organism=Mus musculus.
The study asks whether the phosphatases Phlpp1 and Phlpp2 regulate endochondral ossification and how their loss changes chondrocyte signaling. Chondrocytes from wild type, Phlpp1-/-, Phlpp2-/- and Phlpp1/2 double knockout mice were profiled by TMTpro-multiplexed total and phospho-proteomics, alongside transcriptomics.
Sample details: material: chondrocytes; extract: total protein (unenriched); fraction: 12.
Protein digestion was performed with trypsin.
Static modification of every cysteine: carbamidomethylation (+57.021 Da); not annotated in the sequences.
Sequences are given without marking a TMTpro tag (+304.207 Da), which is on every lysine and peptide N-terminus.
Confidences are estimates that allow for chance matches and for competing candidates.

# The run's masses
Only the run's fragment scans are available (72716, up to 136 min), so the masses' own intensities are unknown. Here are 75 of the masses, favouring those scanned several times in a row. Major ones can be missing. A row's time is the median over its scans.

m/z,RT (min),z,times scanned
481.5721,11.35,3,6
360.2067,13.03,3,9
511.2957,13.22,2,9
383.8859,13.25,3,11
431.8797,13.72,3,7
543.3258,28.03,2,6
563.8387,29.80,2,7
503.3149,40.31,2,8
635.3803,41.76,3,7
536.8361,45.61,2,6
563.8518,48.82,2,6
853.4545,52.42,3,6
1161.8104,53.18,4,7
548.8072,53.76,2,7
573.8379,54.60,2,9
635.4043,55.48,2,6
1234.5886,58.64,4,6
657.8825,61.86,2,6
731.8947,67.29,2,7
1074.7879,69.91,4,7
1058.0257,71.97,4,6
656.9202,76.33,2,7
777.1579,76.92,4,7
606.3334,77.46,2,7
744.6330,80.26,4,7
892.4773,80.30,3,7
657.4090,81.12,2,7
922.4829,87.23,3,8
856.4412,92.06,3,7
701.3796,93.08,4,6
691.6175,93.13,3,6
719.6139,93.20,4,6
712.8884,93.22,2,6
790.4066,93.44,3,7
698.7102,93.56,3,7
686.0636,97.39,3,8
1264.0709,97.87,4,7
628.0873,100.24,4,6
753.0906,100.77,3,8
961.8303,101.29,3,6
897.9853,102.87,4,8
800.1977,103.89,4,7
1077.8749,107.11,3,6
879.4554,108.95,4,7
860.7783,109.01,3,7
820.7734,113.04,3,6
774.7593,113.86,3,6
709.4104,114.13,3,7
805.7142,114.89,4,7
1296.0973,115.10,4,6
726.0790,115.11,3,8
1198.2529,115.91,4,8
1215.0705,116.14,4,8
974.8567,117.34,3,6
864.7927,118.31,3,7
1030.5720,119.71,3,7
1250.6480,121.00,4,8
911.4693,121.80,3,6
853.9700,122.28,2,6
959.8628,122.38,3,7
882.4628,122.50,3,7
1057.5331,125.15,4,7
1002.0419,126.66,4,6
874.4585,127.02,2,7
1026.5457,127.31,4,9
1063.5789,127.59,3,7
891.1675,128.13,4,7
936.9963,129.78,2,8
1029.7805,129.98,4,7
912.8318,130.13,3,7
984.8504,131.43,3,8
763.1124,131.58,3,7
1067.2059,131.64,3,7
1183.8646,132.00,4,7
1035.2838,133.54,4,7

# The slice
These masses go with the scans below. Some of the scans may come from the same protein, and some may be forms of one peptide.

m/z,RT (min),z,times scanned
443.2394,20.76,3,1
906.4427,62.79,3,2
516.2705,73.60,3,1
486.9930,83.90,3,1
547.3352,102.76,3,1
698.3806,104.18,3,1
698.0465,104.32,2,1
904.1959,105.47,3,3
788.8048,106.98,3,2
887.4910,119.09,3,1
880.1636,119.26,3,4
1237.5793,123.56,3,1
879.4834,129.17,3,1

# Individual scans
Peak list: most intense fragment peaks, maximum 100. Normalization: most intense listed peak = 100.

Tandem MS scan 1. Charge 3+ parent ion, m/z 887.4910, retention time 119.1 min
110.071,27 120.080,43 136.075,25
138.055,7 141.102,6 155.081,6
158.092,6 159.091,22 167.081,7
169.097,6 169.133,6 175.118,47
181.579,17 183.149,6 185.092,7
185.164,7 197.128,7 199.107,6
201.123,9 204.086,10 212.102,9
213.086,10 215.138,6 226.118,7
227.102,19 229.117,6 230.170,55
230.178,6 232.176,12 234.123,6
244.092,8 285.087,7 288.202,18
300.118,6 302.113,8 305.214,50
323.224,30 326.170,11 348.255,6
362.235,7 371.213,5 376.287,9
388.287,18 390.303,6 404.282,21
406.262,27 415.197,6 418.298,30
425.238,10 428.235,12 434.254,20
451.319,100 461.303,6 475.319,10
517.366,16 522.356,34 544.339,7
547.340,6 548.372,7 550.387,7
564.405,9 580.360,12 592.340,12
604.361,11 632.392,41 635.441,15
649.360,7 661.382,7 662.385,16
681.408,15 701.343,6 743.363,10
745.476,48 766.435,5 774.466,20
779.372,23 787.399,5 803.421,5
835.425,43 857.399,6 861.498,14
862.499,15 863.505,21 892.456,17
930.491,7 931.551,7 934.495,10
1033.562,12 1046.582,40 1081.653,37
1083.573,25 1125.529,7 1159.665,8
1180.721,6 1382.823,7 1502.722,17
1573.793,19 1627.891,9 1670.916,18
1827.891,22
Interpreted peaks:
- imm. W, 159.09
- internal GAD, 244.09
- cleaved tag, 305.21
- b1, 406.26
- y1, 451.32
- y2, 522.36
- b2, 592.34
- y3, 635.44
- b3, 649.36
- b5, 835.43
- b6, 934.50
- b7, 1033.56
- y7, 1081.65
- y8, 1180.72
- y10, 1382.82
- y12, 1627.89
- b14, 1827.89
Leading candidate: TWGADVVNMTTVPEVVLAK with a sodium ion in place of a proton (+21.982 Da) (unlocalised)
Chance of being right: 90%

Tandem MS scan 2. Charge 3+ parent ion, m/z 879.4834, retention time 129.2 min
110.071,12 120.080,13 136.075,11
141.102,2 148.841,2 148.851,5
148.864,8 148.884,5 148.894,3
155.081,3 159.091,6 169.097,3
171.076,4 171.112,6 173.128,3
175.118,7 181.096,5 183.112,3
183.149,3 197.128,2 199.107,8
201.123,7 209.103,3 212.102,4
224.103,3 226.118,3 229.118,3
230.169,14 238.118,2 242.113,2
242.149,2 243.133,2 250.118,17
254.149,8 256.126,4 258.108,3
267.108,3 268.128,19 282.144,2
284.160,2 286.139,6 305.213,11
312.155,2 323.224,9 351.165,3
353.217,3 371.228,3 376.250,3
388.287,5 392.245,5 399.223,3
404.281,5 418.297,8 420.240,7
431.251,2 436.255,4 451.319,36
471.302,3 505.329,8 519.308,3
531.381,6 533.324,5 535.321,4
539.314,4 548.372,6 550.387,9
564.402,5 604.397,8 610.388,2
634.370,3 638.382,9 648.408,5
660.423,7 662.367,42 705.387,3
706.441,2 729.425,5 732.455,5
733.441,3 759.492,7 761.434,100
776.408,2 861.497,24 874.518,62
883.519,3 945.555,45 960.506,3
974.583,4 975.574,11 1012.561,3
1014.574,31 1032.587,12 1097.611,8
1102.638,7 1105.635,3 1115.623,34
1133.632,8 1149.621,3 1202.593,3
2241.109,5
Interpreted peaks:
- imm. H, 110.07
- imm. F, 120.08
- imm. W, 159.09
- cleaved tag, 305.21
- b1, 392.25
- y1, 451.32
- b2, 505.33
- y2, 550.39
- b3, 604.40
- b4, 732.46
- b5, 861.50
- y5, 883.52
- b6, 974.58
- y6, 1012.56
- b7, 1102.64
- y7, 1149.62
Leading candidate: SIVQELQQWAHEFADVK
Chance of being right: 99%

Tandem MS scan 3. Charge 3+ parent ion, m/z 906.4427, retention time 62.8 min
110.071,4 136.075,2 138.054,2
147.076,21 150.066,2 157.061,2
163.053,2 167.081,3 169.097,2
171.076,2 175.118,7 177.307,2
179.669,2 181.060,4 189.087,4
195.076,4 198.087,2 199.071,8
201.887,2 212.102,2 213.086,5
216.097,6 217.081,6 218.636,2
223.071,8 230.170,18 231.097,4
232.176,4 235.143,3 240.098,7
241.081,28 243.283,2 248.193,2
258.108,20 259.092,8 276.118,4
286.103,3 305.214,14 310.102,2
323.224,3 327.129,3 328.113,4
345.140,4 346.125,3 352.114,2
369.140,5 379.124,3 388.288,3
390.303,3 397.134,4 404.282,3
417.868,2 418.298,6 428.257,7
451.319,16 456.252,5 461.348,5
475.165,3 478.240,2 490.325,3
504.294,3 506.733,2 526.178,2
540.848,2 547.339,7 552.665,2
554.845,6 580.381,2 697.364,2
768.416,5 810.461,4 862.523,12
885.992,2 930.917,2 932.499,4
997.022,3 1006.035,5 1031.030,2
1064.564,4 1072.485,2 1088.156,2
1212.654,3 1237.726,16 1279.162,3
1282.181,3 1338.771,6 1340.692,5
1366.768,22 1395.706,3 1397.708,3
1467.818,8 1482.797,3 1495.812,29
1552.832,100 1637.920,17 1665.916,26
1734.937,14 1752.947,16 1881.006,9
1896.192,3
Interpreted peaks:
- y1, 147.08
- internal ES-CO, 189.09
- internal SQ-H2O, 198.09
- internal ES-H2O, 199.07
- internal SQ, 216.10
- internal ES, 217.08
- y2-H2O, 258.11
- y2-NH3, 259.09
- y2, 276.12
- cleaved tag, 305.21
- internal SQE-H2O, 327.13
- internal SEE-H2O, 328.11
- internal SQE, 345.14
- internal SEE, 346.13
- a1, 390.30
- b1, 418.30
- internal SEEE, 475.17
- b3(2+), 490.33
- b2, 547.34
- b4(2+), 554.85
- b11-NH3(2+), 932.50
- b12-NH3(2+), 997.02
- b5, 1237.73
- a6, 1338.77
- b6, 1366.77
- a7, 1467.82
- b7, 1495.81
- b8, 1552.83
- a9, 1637.92
- b9, 1665.92
- b10-H2O, 1734.94
- b10, 1752.95
- b11, 1881.01
Leading candidate: LEKEEEEGISQESSEEEQ
Chance of being right: 99%

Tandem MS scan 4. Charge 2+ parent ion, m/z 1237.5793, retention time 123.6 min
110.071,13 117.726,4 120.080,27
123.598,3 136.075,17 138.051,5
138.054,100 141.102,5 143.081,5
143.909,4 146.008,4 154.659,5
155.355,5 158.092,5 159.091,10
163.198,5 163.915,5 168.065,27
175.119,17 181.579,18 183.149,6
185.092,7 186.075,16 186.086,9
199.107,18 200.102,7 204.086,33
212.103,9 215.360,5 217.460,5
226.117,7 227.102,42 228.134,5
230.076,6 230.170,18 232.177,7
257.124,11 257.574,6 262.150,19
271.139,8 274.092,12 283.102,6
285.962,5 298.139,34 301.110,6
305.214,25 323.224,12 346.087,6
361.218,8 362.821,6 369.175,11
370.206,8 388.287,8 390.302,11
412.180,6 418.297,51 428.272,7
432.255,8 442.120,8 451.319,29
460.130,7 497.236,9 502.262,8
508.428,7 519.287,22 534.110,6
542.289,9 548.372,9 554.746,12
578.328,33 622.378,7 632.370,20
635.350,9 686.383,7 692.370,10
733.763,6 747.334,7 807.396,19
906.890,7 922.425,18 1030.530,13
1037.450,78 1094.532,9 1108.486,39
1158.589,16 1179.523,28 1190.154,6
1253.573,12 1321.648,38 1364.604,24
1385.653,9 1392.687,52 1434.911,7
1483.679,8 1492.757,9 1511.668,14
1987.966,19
Interpreted peaks: none made
Leading candidate: no reliable match
Some peaks fit a peptide that may have been co-isolated: LCGGDDDAAGQFFPEAAQVAYQM(ox)WELSAVSR, 3+, precursor 1237.25. Ions: y1 175.12, y2 262.15, y3 361.22, y4 432.26, y5 519.29, b2 578.33, y6 632.37, b3 635.35, b4 692.37, b5 807.40, b6 922.43, b7 1037.45, y9 1094.53, b8 1108.49, b9 1179.52, b11 1364.60, y11 1385.65, b12 1511.67

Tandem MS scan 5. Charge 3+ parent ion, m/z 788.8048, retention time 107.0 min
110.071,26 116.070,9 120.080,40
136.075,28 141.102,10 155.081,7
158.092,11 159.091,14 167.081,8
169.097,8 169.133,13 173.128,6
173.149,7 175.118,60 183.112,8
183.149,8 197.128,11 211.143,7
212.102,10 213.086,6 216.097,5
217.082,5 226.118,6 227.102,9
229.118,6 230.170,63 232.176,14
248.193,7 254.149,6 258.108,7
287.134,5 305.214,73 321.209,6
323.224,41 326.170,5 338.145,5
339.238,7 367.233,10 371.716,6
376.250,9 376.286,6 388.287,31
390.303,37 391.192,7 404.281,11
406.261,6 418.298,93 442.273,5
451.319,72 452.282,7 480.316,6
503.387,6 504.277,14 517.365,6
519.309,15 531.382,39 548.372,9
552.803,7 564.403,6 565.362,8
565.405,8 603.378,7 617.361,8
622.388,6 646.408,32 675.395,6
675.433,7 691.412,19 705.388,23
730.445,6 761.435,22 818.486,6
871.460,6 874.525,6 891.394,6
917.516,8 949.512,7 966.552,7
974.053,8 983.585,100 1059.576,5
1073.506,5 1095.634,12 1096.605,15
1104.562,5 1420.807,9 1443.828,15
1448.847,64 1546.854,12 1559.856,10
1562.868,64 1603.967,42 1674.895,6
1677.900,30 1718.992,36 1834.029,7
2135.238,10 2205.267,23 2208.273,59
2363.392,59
Interpreted peaks:
- y1-NH3, 158.09
- y1, 175.12
- internal PVG, 254.15
- y2-NH3, 287.13
- cleaved tag, 305.21
- internal PVGL, 367.23
- a1, 390.30
- y3, 391.19
- b1, 418.30
- internal PVGLL, 480.32
- a2, 503.39
- y4, 504.28
- b2, 531.38
- y5, 617.36
- b3, 646.41
- b7(2+), 691.41
- y6, 730.45
- b4, 761.44
- b11(2+), 874.53
- y14(2+), 917.52
- b6, 949.51
- y9-NH3, 966.55
- y15(2+), 974.05
- y9, 983.59
- y12, 1603.97
- y13, 1718.99
- y14, 1834.03
Leading candidate: LLN(deam)DTSKPVGLLLSER
Chance of being right: 99%

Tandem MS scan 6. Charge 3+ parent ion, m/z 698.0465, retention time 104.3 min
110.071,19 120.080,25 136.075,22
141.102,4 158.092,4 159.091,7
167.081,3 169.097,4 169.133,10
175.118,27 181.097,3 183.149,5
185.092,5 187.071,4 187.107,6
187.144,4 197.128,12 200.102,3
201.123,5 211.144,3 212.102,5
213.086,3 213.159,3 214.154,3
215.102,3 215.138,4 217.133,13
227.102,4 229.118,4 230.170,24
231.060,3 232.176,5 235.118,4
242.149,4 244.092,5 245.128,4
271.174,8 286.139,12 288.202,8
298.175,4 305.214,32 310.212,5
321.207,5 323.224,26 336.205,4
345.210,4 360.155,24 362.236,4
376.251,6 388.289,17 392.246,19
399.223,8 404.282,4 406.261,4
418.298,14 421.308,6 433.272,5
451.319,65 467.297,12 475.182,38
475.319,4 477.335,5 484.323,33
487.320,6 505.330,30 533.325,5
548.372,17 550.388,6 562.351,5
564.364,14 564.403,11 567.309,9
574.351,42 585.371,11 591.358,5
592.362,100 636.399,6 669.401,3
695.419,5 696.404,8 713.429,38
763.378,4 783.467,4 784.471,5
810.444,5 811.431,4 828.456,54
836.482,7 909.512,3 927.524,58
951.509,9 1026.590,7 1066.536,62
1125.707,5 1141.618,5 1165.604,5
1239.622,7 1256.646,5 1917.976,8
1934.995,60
Interpreted peaks:
- imm. F, 120.08
- y1-NH3, 158.09
- internal SP-H2O, 167.08
- internal PV-CO, 169.13
- y1, 175.12
- internal SP, 185.09
- internal DV-CO, 187.11
- internal PV, 197.13
- internal LS, 201.12
- internal VI, 213.16
- internal DV, 215.10
- internal PF-CO, 217.13
- internal DD, 231.06
- internal DQ, 244.09
- internal PF, 245.13
- y2-NH3, 271.17
- y2, 288.20
- internal LSP, 298.18
- cleaved tag, 305.21
- internal PVI, 310.21
- internal PFD, 360.16
- b1, 392.25
- y4-NH3, 467.30
- internal PFDD, 475.18
- a2, 477.34
- y4, 484.32
- b2-H2O, 487.32
- b2, 505.33
- a3, 564.36
- b3-H2O, 574.35
- y5, 585.37
- b3, 592.36
- y6-H2O, 695.42
- y6-NH3, 696.40
- y6, 713.43
- y7-H2O, 810.44
- y7-NH3, 811.43
- y7, 828.46
- b5, 836.48
- y8-H2O, 909.51
- y8, 927.52
- b6, 951.51
- y9, 1026.59
- b7, 1066.54
- y10, 1141.62
- b8, 1165.60
- y11-NH3, 1239.62
- y11, 1256.65
Leading candidate: SLSPFDDVVDQTPVIR
Chance of being right: 99%

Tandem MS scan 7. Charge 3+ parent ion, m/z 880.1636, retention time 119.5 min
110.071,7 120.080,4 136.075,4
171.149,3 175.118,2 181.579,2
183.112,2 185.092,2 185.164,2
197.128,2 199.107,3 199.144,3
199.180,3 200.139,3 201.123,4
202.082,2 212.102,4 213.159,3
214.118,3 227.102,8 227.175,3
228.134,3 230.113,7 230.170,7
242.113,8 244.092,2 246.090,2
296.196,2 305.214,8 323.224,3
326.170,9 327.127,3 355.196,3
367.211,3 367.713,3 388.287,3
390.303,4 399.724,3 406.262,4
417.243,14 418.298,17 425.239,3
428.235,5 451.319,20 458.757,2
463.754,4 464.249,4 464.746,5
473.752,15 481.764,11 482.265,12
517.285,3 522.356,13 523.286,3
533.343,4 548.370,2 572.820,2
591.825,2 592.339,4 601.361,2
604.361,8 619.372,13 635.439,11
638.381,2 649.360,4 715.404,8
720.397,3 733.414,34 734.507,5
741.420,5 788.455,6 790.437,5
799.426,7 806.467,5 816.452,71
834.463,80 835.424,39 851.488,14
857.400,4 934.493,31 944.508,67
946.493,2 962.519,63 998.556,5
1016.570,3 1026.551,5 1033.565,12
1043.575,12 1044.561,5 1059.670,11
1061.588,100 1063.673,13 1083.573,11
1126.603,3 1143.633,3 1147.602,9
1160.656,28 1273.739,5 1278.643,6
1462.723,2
Against scan 1, the neutral mass is about 21.98 Da lighter. The peaks in common include that scan's b2, b3, b5, b6, b7, y1, y2 and y3. Shifted by that mass: that scan's y7 to 1059.67.
Interpreted peaks:
- cleaved tag, 305.21
- b1, 406.26
- y1, 451.32
- y2, 522.36
- b2, 592.34
- y3, 635.44
- b3, 649.36
- b4, 720.40
- y4, 734.51
- b5, 835.42
- b6, 934.49
- b7, 1033.57
- y7, 1059.67
- b8, 1147.60
- b9, 1278.64
- b11-H2O, 1462.72
Leading candidate: TWGADVVNMTTVPEVVLAK
Chance of being right: 99%

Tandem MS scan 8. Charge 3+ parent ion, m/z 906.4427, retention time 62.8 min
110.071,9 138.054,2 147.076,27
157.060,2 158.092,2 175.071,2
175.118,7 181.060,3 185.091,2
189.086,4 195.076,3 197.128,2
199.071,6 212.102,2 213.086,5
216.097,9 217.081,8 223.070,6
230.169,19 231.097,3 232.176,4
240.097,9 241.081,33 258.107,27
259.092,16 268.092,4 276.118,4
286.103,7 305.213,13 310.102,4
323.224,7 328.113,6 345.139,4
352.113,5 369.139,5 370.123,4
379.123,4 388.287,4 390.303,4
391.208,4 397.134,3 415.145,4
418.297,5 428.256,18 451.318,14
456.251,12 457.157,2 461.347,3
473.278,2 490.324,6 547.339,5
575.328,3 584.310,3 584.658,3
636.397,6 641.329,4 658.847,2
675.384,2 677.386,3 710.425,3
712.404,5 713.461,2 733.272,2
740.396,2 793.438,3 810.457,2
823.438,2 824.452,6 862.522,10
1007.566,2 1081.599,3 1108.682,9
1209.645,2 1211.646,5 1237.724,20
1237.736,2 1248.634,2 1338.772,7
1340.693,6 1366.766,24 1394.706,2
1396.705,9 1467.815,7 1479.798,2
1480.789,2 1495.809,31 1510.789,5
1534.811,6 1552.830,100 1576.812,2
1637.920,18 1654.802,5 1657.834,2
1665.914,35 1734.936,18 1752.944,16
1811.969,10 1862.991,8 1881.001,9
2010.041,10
Same precursor as scan 3 and at about the same time. Shared peaks include that scan's b6, b7, b8, b9, b10, b11, y1 and y2.
Interpreted peaks:
- y1, 147.08
- internal SS-H2O, 157.06
- internal SS, 175.07
- internal ES-CO, 189.09
- internal ES-H2O, 199.07
- internal SQ, 216.10
- internal ES, 217.08
- y2-H2O, 258.11
- y2-NH3, 259.09
- y2, 276.12
- cleaved tag, 305.21
- internal SQE, 345.14
- a1, 390.30
- b1, 418.30
- b3(2+), 490.32
- b2, 547.34
- b9-H2O(2+), 824.45
- b4, 1108.68
- b5, 1237.72
- a6, 1338.77
- b6, 1366.77
- a7, 1467.82
- b7, 1495.81
- b8-H2O, 1534.81
- b8, 1552.83
- a9, 1637.92
- b9, 1665.91
- b10-H2O, 1734.94
- b10, 1752.94
- b11-H2O, 1862.99
- b11, 1881.00
- b12, 2010.04
Leading candidate: LEKEEEEGISQESSEEEQ
Chance of being right: 99%

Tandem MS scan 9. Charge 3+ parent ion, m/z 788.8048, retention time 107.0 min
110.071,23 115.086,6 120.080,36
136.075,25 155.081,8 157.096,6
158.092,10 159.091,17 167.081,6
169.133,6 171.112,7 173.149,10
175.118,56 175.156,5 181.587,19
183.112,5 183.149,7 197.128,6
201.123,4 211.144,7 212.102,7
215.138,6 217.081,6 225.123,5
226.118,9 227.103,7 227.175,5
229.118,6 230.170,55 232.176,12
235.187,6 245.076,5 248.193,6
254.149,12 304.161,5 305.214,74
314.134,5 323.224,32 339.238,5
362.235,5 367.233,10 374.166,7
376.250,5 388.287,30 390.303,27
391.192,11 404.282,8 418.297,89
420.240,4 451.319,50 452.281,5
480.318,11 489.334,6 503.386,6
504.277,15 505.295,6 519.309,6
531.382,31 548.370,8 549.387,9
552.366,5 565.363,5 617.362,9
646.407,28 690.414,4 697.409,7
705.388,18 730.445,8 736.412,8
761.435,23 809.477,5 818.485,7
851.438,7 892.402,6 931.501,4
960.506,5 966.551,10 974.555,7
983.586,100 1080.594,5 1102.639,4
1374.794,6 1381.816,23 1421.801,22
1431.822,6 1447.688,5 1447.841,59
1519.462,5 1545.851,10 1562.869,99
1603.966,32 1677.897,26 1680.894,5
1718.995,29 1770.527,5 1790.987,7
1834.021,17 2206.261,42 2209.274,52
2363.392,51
The same precursor as scan 5 and at about the same time. Recurring here: scan 5's y3, y4, y5, y6, y9, y12, y13 and y14.
Interpreted peaks:
- y1-NH3, 158.09
- y1, 175.12
- internal PVG, 254.15
- y2, 304.16
- cleaved tag, 305.21
- internal PVGL, 367.23
- y3-NH3, 374.17
- a1, 390.30
- y3, 391.19
- b1, 418.30
- internal PVGLL, 480.32
- a2, 503.39
- y4, 504.28
- b2, 531.38
- y5, 617.36
- b3, 646.41
- y6, 730.45
- internal DTSK, 736.41
- b4, 761.44
- b10-NH3(2+), 809.48
- b6-H2O, 931.50
- y9, 983.59
- b7, 1381.82
- y12, 1603.97
- y13, 1719.00
- y14, 1834.02
Leading candidate: LLN(deam)DTSKPVGLLLSER
Chance of being right: 99%

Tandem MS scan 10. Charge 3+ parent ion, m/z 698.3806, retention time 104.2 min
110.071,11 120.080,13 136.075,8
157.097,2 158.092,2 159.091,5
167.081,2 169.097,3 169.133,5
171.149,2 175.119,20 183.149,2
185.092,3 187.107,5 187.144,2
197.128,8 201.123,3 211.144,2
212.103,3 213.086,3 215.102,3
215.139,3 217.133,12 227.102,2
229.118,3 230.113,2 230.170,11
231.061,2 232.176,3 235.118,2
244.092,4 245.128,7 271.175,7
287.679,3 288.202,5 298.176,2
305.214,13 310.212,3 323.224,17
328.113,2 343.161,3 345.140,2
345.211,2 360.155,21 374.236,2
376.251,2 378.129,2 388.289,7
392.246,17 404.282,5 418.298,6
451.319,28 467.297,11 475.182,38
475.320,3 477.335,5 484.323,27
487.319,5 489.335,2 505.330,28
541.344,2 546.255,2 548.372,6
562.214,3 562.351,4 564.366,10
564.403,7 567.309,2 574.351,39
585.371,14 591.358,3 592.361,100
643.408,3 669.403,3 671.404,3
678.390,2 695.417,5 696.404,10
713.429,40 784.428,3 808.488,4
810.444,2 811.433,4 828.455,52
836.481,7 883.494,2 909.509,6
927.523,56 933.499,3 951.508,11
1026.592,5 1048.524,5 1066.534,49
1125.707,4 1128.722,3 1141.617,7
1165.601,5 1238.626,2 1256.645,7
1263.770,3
Interpreted peaks:
- imm. F, 120.08
- internal SP-CO, 157.10
- y1-NH3, 158.09
- internal SP-H2O, 167.08
- internal PV-CO, 169.13
- y1, 175.12
- internal SP, 185.09
- internal DV-CO, 187.11
- internal PV, 197.13
- internal LS, 201.12
- internal QT-H2O, 212.10
- internal DV, 215.10
- internal PF-CO, 217.13
- internal QT, 230.11
- internal DD, 231.06
- internal DQ, 244.09
- internal PF, 245.13
- y2-NH3, 271.18
- y2, 288.20
- internal LSP, 298.18
- cleaved tag, 305.21
- internal PVI, 310.21
- internal VDQ, 343.16
- internal DQT, 345.14
- internal PFD, 360.16
- internal FDD, 378.13
- b1, 392.25
- y4-NH3, 467.30
- internal PFDD, 475.18
- a2, 477.34
- y4, 484.32
- b2-H2O, 487.32
- b2, 505.33
- a3, 564.37
- b3-H2O, 574.35
- y5, 585.37
- b3, 592.36
- b4-H2O, 671.40
- y6-H2O, 695.42
- y6-NH3, 696.40
- y6, 713.43
- a5, 808.49
- y7-H2O, 810.44
- y7-NH3, 811.43
- y7, 828.46
- b5, 836.48
- y8-H2O, 909.51
- y8, 927.52
- b6-H2O, 933.50
- b6, 951.51
- y9, 1026.59
- b7-H2O, 1048.52
- b7, 1066.53
- y10, 1141.62
- b8, 1165.60
- y11-H2O, 1238.63
- y11, 1256.65
Leading candidate: SLSPFDDVVDQTPVIR isolated at M+1
Chance of being right: 99%

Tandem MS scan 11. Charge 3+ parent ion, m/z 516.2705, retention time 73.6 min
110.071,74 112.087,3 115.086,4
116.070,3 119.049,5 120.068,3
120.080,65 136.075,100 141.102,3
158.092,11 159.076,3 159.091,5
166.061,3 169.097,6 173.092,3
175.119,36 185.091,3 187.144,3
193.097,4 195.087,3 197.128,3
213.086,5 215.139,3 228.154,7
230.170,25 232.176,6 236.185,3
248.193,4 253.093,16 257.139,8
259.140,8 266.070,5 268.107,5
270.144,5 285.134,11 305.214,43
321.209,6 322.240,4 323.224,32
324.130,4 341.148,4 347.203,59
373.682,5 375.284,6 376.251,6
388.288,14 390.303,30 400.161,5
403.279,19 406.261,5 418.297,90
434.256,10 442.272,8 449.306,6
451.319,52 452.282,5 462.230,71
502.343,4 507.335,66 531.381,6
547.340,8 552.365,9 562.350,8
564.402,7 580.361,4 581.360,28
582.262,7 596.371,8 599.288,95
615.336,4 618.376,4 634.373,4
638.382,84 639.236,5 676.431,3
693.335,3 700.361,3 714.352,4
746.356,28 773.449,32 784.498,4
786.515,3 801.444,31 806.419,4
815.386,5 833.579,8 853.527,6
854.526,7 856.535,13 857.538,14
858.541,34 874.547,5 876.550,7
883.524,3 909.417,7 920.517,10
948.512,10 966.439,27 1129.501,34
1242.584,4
Interpreted peaks:
- imm. H, 110.07
- imm. R-NH3, 112.09
- imm. F, 120.08
- imm. Y, 136.08
- y1-NH3, 158.09
- internal AT, 173.09
- y1, 175.12
- internal HD, 253.09
- internal FH-CO, 257.14
- y2-NH3, 259.14
- internal FH, 285.13
- cleaved tag, 305.21
- internal HDA, 324.13
- y3, 347.20
- y6(2+), 373.68
- a1, 390.30
- internal FHD, 400.16
- b1, 418.30
- y4, 462.23
- b2, 581.36
- y5-NH3, 582.26
- y5, 599.29
- b3, 638.38
- y6, 746.36
- a4, 773.45
- b4, 801.44
- y7, 909.42
- a5, 920.52
- b5, 948.51
- y8, 966.44
- y9, 1129.50
Leading candidate: LYGYFHDATR
Chance of being right: 99%

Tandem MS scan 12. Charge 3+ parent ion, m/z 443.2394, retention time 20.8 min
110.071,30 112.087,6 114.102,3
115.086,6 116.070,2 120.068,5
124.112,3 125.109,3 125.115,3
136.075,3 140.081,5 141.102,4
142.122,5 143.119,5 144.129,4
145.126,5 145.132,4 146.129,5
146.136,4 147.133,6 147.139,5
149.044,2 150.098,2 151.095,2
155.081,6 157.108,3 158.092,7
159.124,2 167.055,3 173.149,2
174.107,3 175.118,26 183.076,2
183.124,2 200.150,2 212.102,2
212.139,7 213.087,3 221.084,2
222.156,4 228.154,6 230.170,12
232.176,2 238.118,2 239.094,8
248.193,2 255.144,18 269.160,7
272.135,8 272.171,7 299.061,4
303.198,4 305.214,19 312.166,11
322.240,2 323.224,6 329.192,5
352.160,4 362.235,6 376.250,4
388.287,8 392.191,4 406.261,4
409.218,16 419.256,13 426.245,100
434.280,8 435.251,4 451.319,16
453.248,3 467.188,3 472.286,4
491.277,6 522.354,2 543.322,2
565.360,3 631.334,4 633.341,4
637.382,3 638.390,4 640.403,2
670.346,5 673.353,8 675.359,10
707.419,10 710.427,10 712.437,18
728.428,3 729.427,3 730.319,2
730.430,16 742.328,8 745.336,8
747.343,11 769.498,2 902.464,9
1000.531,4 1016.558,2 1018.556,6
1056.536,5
Interpreted peaks:
- imm. R-NH3, 112.09
- y1-H2O, 157.11
- y1-NH3, 158.09
- y1, 175.12
- y2-NH3, 255.14
- y2, 272.17
- cleaved tag, 305.21
- y3-NH3, 312.17
- y3, 329.19
- b1, 362.24
- y4-NH3, 409.22
- b2, 419.26
- y4, 426.25
- b4, 631.33
- b6, 902.46
- b8, 1056.54
Leading candidate: GGPDRDPGPR
Chance of being right: 99%

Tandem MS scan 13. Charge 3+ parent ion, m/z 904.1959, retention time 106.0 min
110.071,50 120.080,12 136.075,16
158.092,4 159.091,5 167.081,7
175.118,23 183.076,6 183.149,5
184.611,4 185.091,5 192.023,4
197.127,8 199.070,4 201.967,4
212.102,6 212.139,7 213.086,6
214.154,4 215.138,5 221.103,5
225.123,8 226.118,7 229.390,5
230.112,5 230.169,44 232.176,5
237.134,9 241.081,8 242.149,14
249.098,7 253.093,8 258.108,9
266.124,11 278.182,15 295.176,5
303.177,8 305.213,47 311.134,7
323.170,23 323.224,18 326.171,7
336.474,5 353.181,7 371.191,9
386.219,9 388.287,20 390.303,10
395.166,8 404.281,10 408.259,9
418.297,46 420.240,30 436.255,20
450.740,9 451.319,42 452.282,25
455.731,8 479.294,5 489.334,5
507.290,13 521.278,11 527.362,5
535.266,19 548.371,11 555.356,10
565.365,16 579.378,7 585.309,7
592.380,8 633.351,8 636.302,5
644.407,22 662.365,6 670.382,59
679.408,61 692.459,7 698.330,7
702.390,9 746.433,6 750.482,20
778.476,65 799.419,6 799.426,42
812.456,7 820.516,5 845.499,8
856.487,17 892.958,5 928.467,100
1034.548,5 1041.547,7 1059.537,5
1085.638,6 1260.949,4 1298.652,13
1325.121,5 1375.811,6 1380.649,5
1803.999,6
Interpreted peaks:
- imm. H, 110.07
- imm. F, 120.08
- cleaved tag, 305.21
- internal PPQ, 323.17
- internal PPQI, 436.26
- y1, 451.32
- b1, 452.28
- internal PPQIA, 507.29
- b2, 565.37
- y2, 579.38
- b3, 679.41
- y3, 692.46
- a4, 750.48
- b4, 778.48
- y4, 820.52
- y6, 1085.64
Leading candidate: FINVPPQIALPMHQQLQK
Chance of being right: 99%

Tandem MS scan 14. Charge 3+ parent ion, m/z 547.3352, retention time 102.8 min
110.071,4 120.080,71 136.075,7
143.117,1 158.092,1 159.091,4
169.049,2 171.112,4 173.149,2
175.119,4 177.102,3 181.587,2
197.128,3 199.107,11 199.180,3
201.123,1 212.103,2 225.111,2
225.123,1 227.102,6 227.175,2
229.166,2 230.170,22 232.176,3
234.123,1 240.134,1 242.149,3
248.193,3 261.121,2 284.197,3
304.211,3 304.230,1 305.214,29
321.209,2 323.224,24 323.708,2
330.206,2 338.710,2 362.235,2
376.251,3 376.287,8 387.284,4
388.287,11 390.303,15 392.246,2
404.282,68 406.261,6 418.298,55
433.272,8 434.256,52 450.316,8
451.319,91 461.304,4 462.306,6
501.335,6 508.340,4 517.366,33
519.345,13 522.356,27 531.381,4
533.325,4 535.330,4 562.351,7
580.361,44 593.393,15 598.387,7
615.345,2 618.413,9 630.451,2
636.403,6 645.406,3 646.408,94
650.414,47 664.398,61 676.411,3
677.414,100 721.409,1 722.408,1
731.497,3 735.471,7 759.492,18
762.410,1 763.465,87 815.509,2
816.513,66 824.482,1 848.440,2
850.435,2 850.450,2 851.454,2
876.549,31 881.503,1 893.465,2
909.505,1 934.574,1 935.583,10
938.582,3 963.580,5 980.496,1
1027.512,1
Interpreted peaks:
- imm. F, 120.08
- internal IG-CO, 143.12
- internal IG, 171.11
- internal PE-CO, 199.11
- internal PE, 227.10
- cleaved tag, 305.21
- y3-H2O(2+), 330.21
- a1, 390.30
- b1, 418.30
- y1, 451.32
- b2, 517.37
- y2-H2O, 562.35
- y2, 580.36
- a3, 618.41
- b3, 646.41
- y3, 677.41
- a4, 731.50
- b4, 759.49
- b5, 816.51
- y4, 824.48
- y5, 881.50
- a6, 935.58
- b6, 963.58
Leading candidate: LVEIGFPEK
Chance of being right: 99%

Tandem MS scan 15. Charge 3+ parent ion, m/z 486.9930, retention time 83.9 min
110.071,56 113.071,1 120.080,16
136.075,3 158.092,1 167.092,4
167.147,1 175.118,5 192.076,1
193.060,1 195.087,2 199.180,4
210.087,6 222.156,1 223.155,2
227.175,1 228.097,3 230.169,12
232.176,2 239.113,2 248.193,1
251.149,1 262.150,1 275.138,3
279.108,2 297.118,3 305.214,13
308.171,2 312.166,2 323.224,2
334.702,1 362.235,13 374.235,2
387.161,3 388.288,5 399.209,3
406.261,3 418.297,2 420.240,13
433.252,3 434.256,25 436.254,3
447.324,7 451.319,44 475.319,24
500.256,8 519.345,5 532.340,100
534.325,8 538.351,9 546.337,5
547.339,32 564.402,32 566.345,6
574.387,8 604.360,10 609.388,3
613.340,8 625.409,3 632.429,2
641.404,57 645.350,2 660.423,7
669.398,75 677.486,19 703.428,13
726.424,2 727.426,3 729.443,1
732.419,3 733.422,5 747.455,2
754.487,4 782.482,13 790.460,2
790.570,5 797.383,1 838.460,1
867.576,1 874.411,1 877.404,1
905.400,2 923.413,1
Interpreted peaks:
- imm. H, 110.07
- internal GH-CO, 167.09
- internal GH, 195.09
- internal LL-CO, 199.18
- internal HL-CO, 223.16
- internal LL, 227.18
- internal HL, 251.15
- cleaved tag, 305.21
- internal IGH, 308.17
- b1, 362.24
- a2, 447.32
- y1, 451.32
- b2, 475.32
- b3, 532.34
- y2, 564.40
- a4, 641.40
- b4, 669.40
- y3, 677.49
- a5, 754.49
- b5, 782.48
- y4, 790.57
Leading candidate: GIGHLLLK
Chance of being right: 99%

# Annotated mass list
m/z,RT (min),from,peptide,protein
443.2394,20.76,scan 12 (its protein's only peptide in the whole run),GGPDRDPGPR,Per1 (rests on one peptide)
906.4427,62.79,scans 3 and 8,LEKEEEEGISQESSEEEQ,Hmga1
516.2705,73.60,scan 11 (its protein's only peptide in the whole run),LYGYFHDATR,Aurka (rests on one peptide)
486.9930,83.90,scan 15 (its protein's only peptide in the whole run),GIGHLLLK,Dglucy (rests on one peptide)
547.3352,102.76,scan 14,LVEIGFPEK,Rnf213
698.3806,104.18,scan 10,SLSPFDDVVDQTPVIR isolated at M+1,Rnf213
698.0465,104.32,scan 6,SLSPFDDVVDQTPVIR,Rnf213
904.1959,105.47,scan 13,FINVPPQIALPMHQQLQK,Bccip
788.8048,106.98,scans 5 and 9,LLN(deam)DTSKPVGLLLSER,Bccip
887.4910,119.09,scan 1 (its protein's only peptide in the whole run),"TWGADVVNMTTVPEVVLAK, carrying a sodium ion in place of a proton (+21.982 Da) at an undetermined site",Mtap (rests on one peptide)
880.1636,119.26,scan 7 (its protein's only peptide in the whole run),TWGADVVNMTTVPEVVLAK,Mtap (rests on one peptide)
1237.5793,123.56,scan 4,no label,-
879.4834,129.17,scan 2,SIVQELQQWAHEFADVK,Rnf213

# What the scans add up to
- Scans 2, 6, 10 and 14: 3 peptides of E3 ubiquitin-protein ligase RNF213 (Rnf213, E9Q555). These scans cover residues 915-923, 3145-3161 and 4066-4081 of its 5148 residues.
- Scans 5, 9 and 13: 2 peptides of BRCA2 and CDKN1A-interacting protein (Bccip, Q9CWI3). These scans cover residues 170-203 of its 316 residues.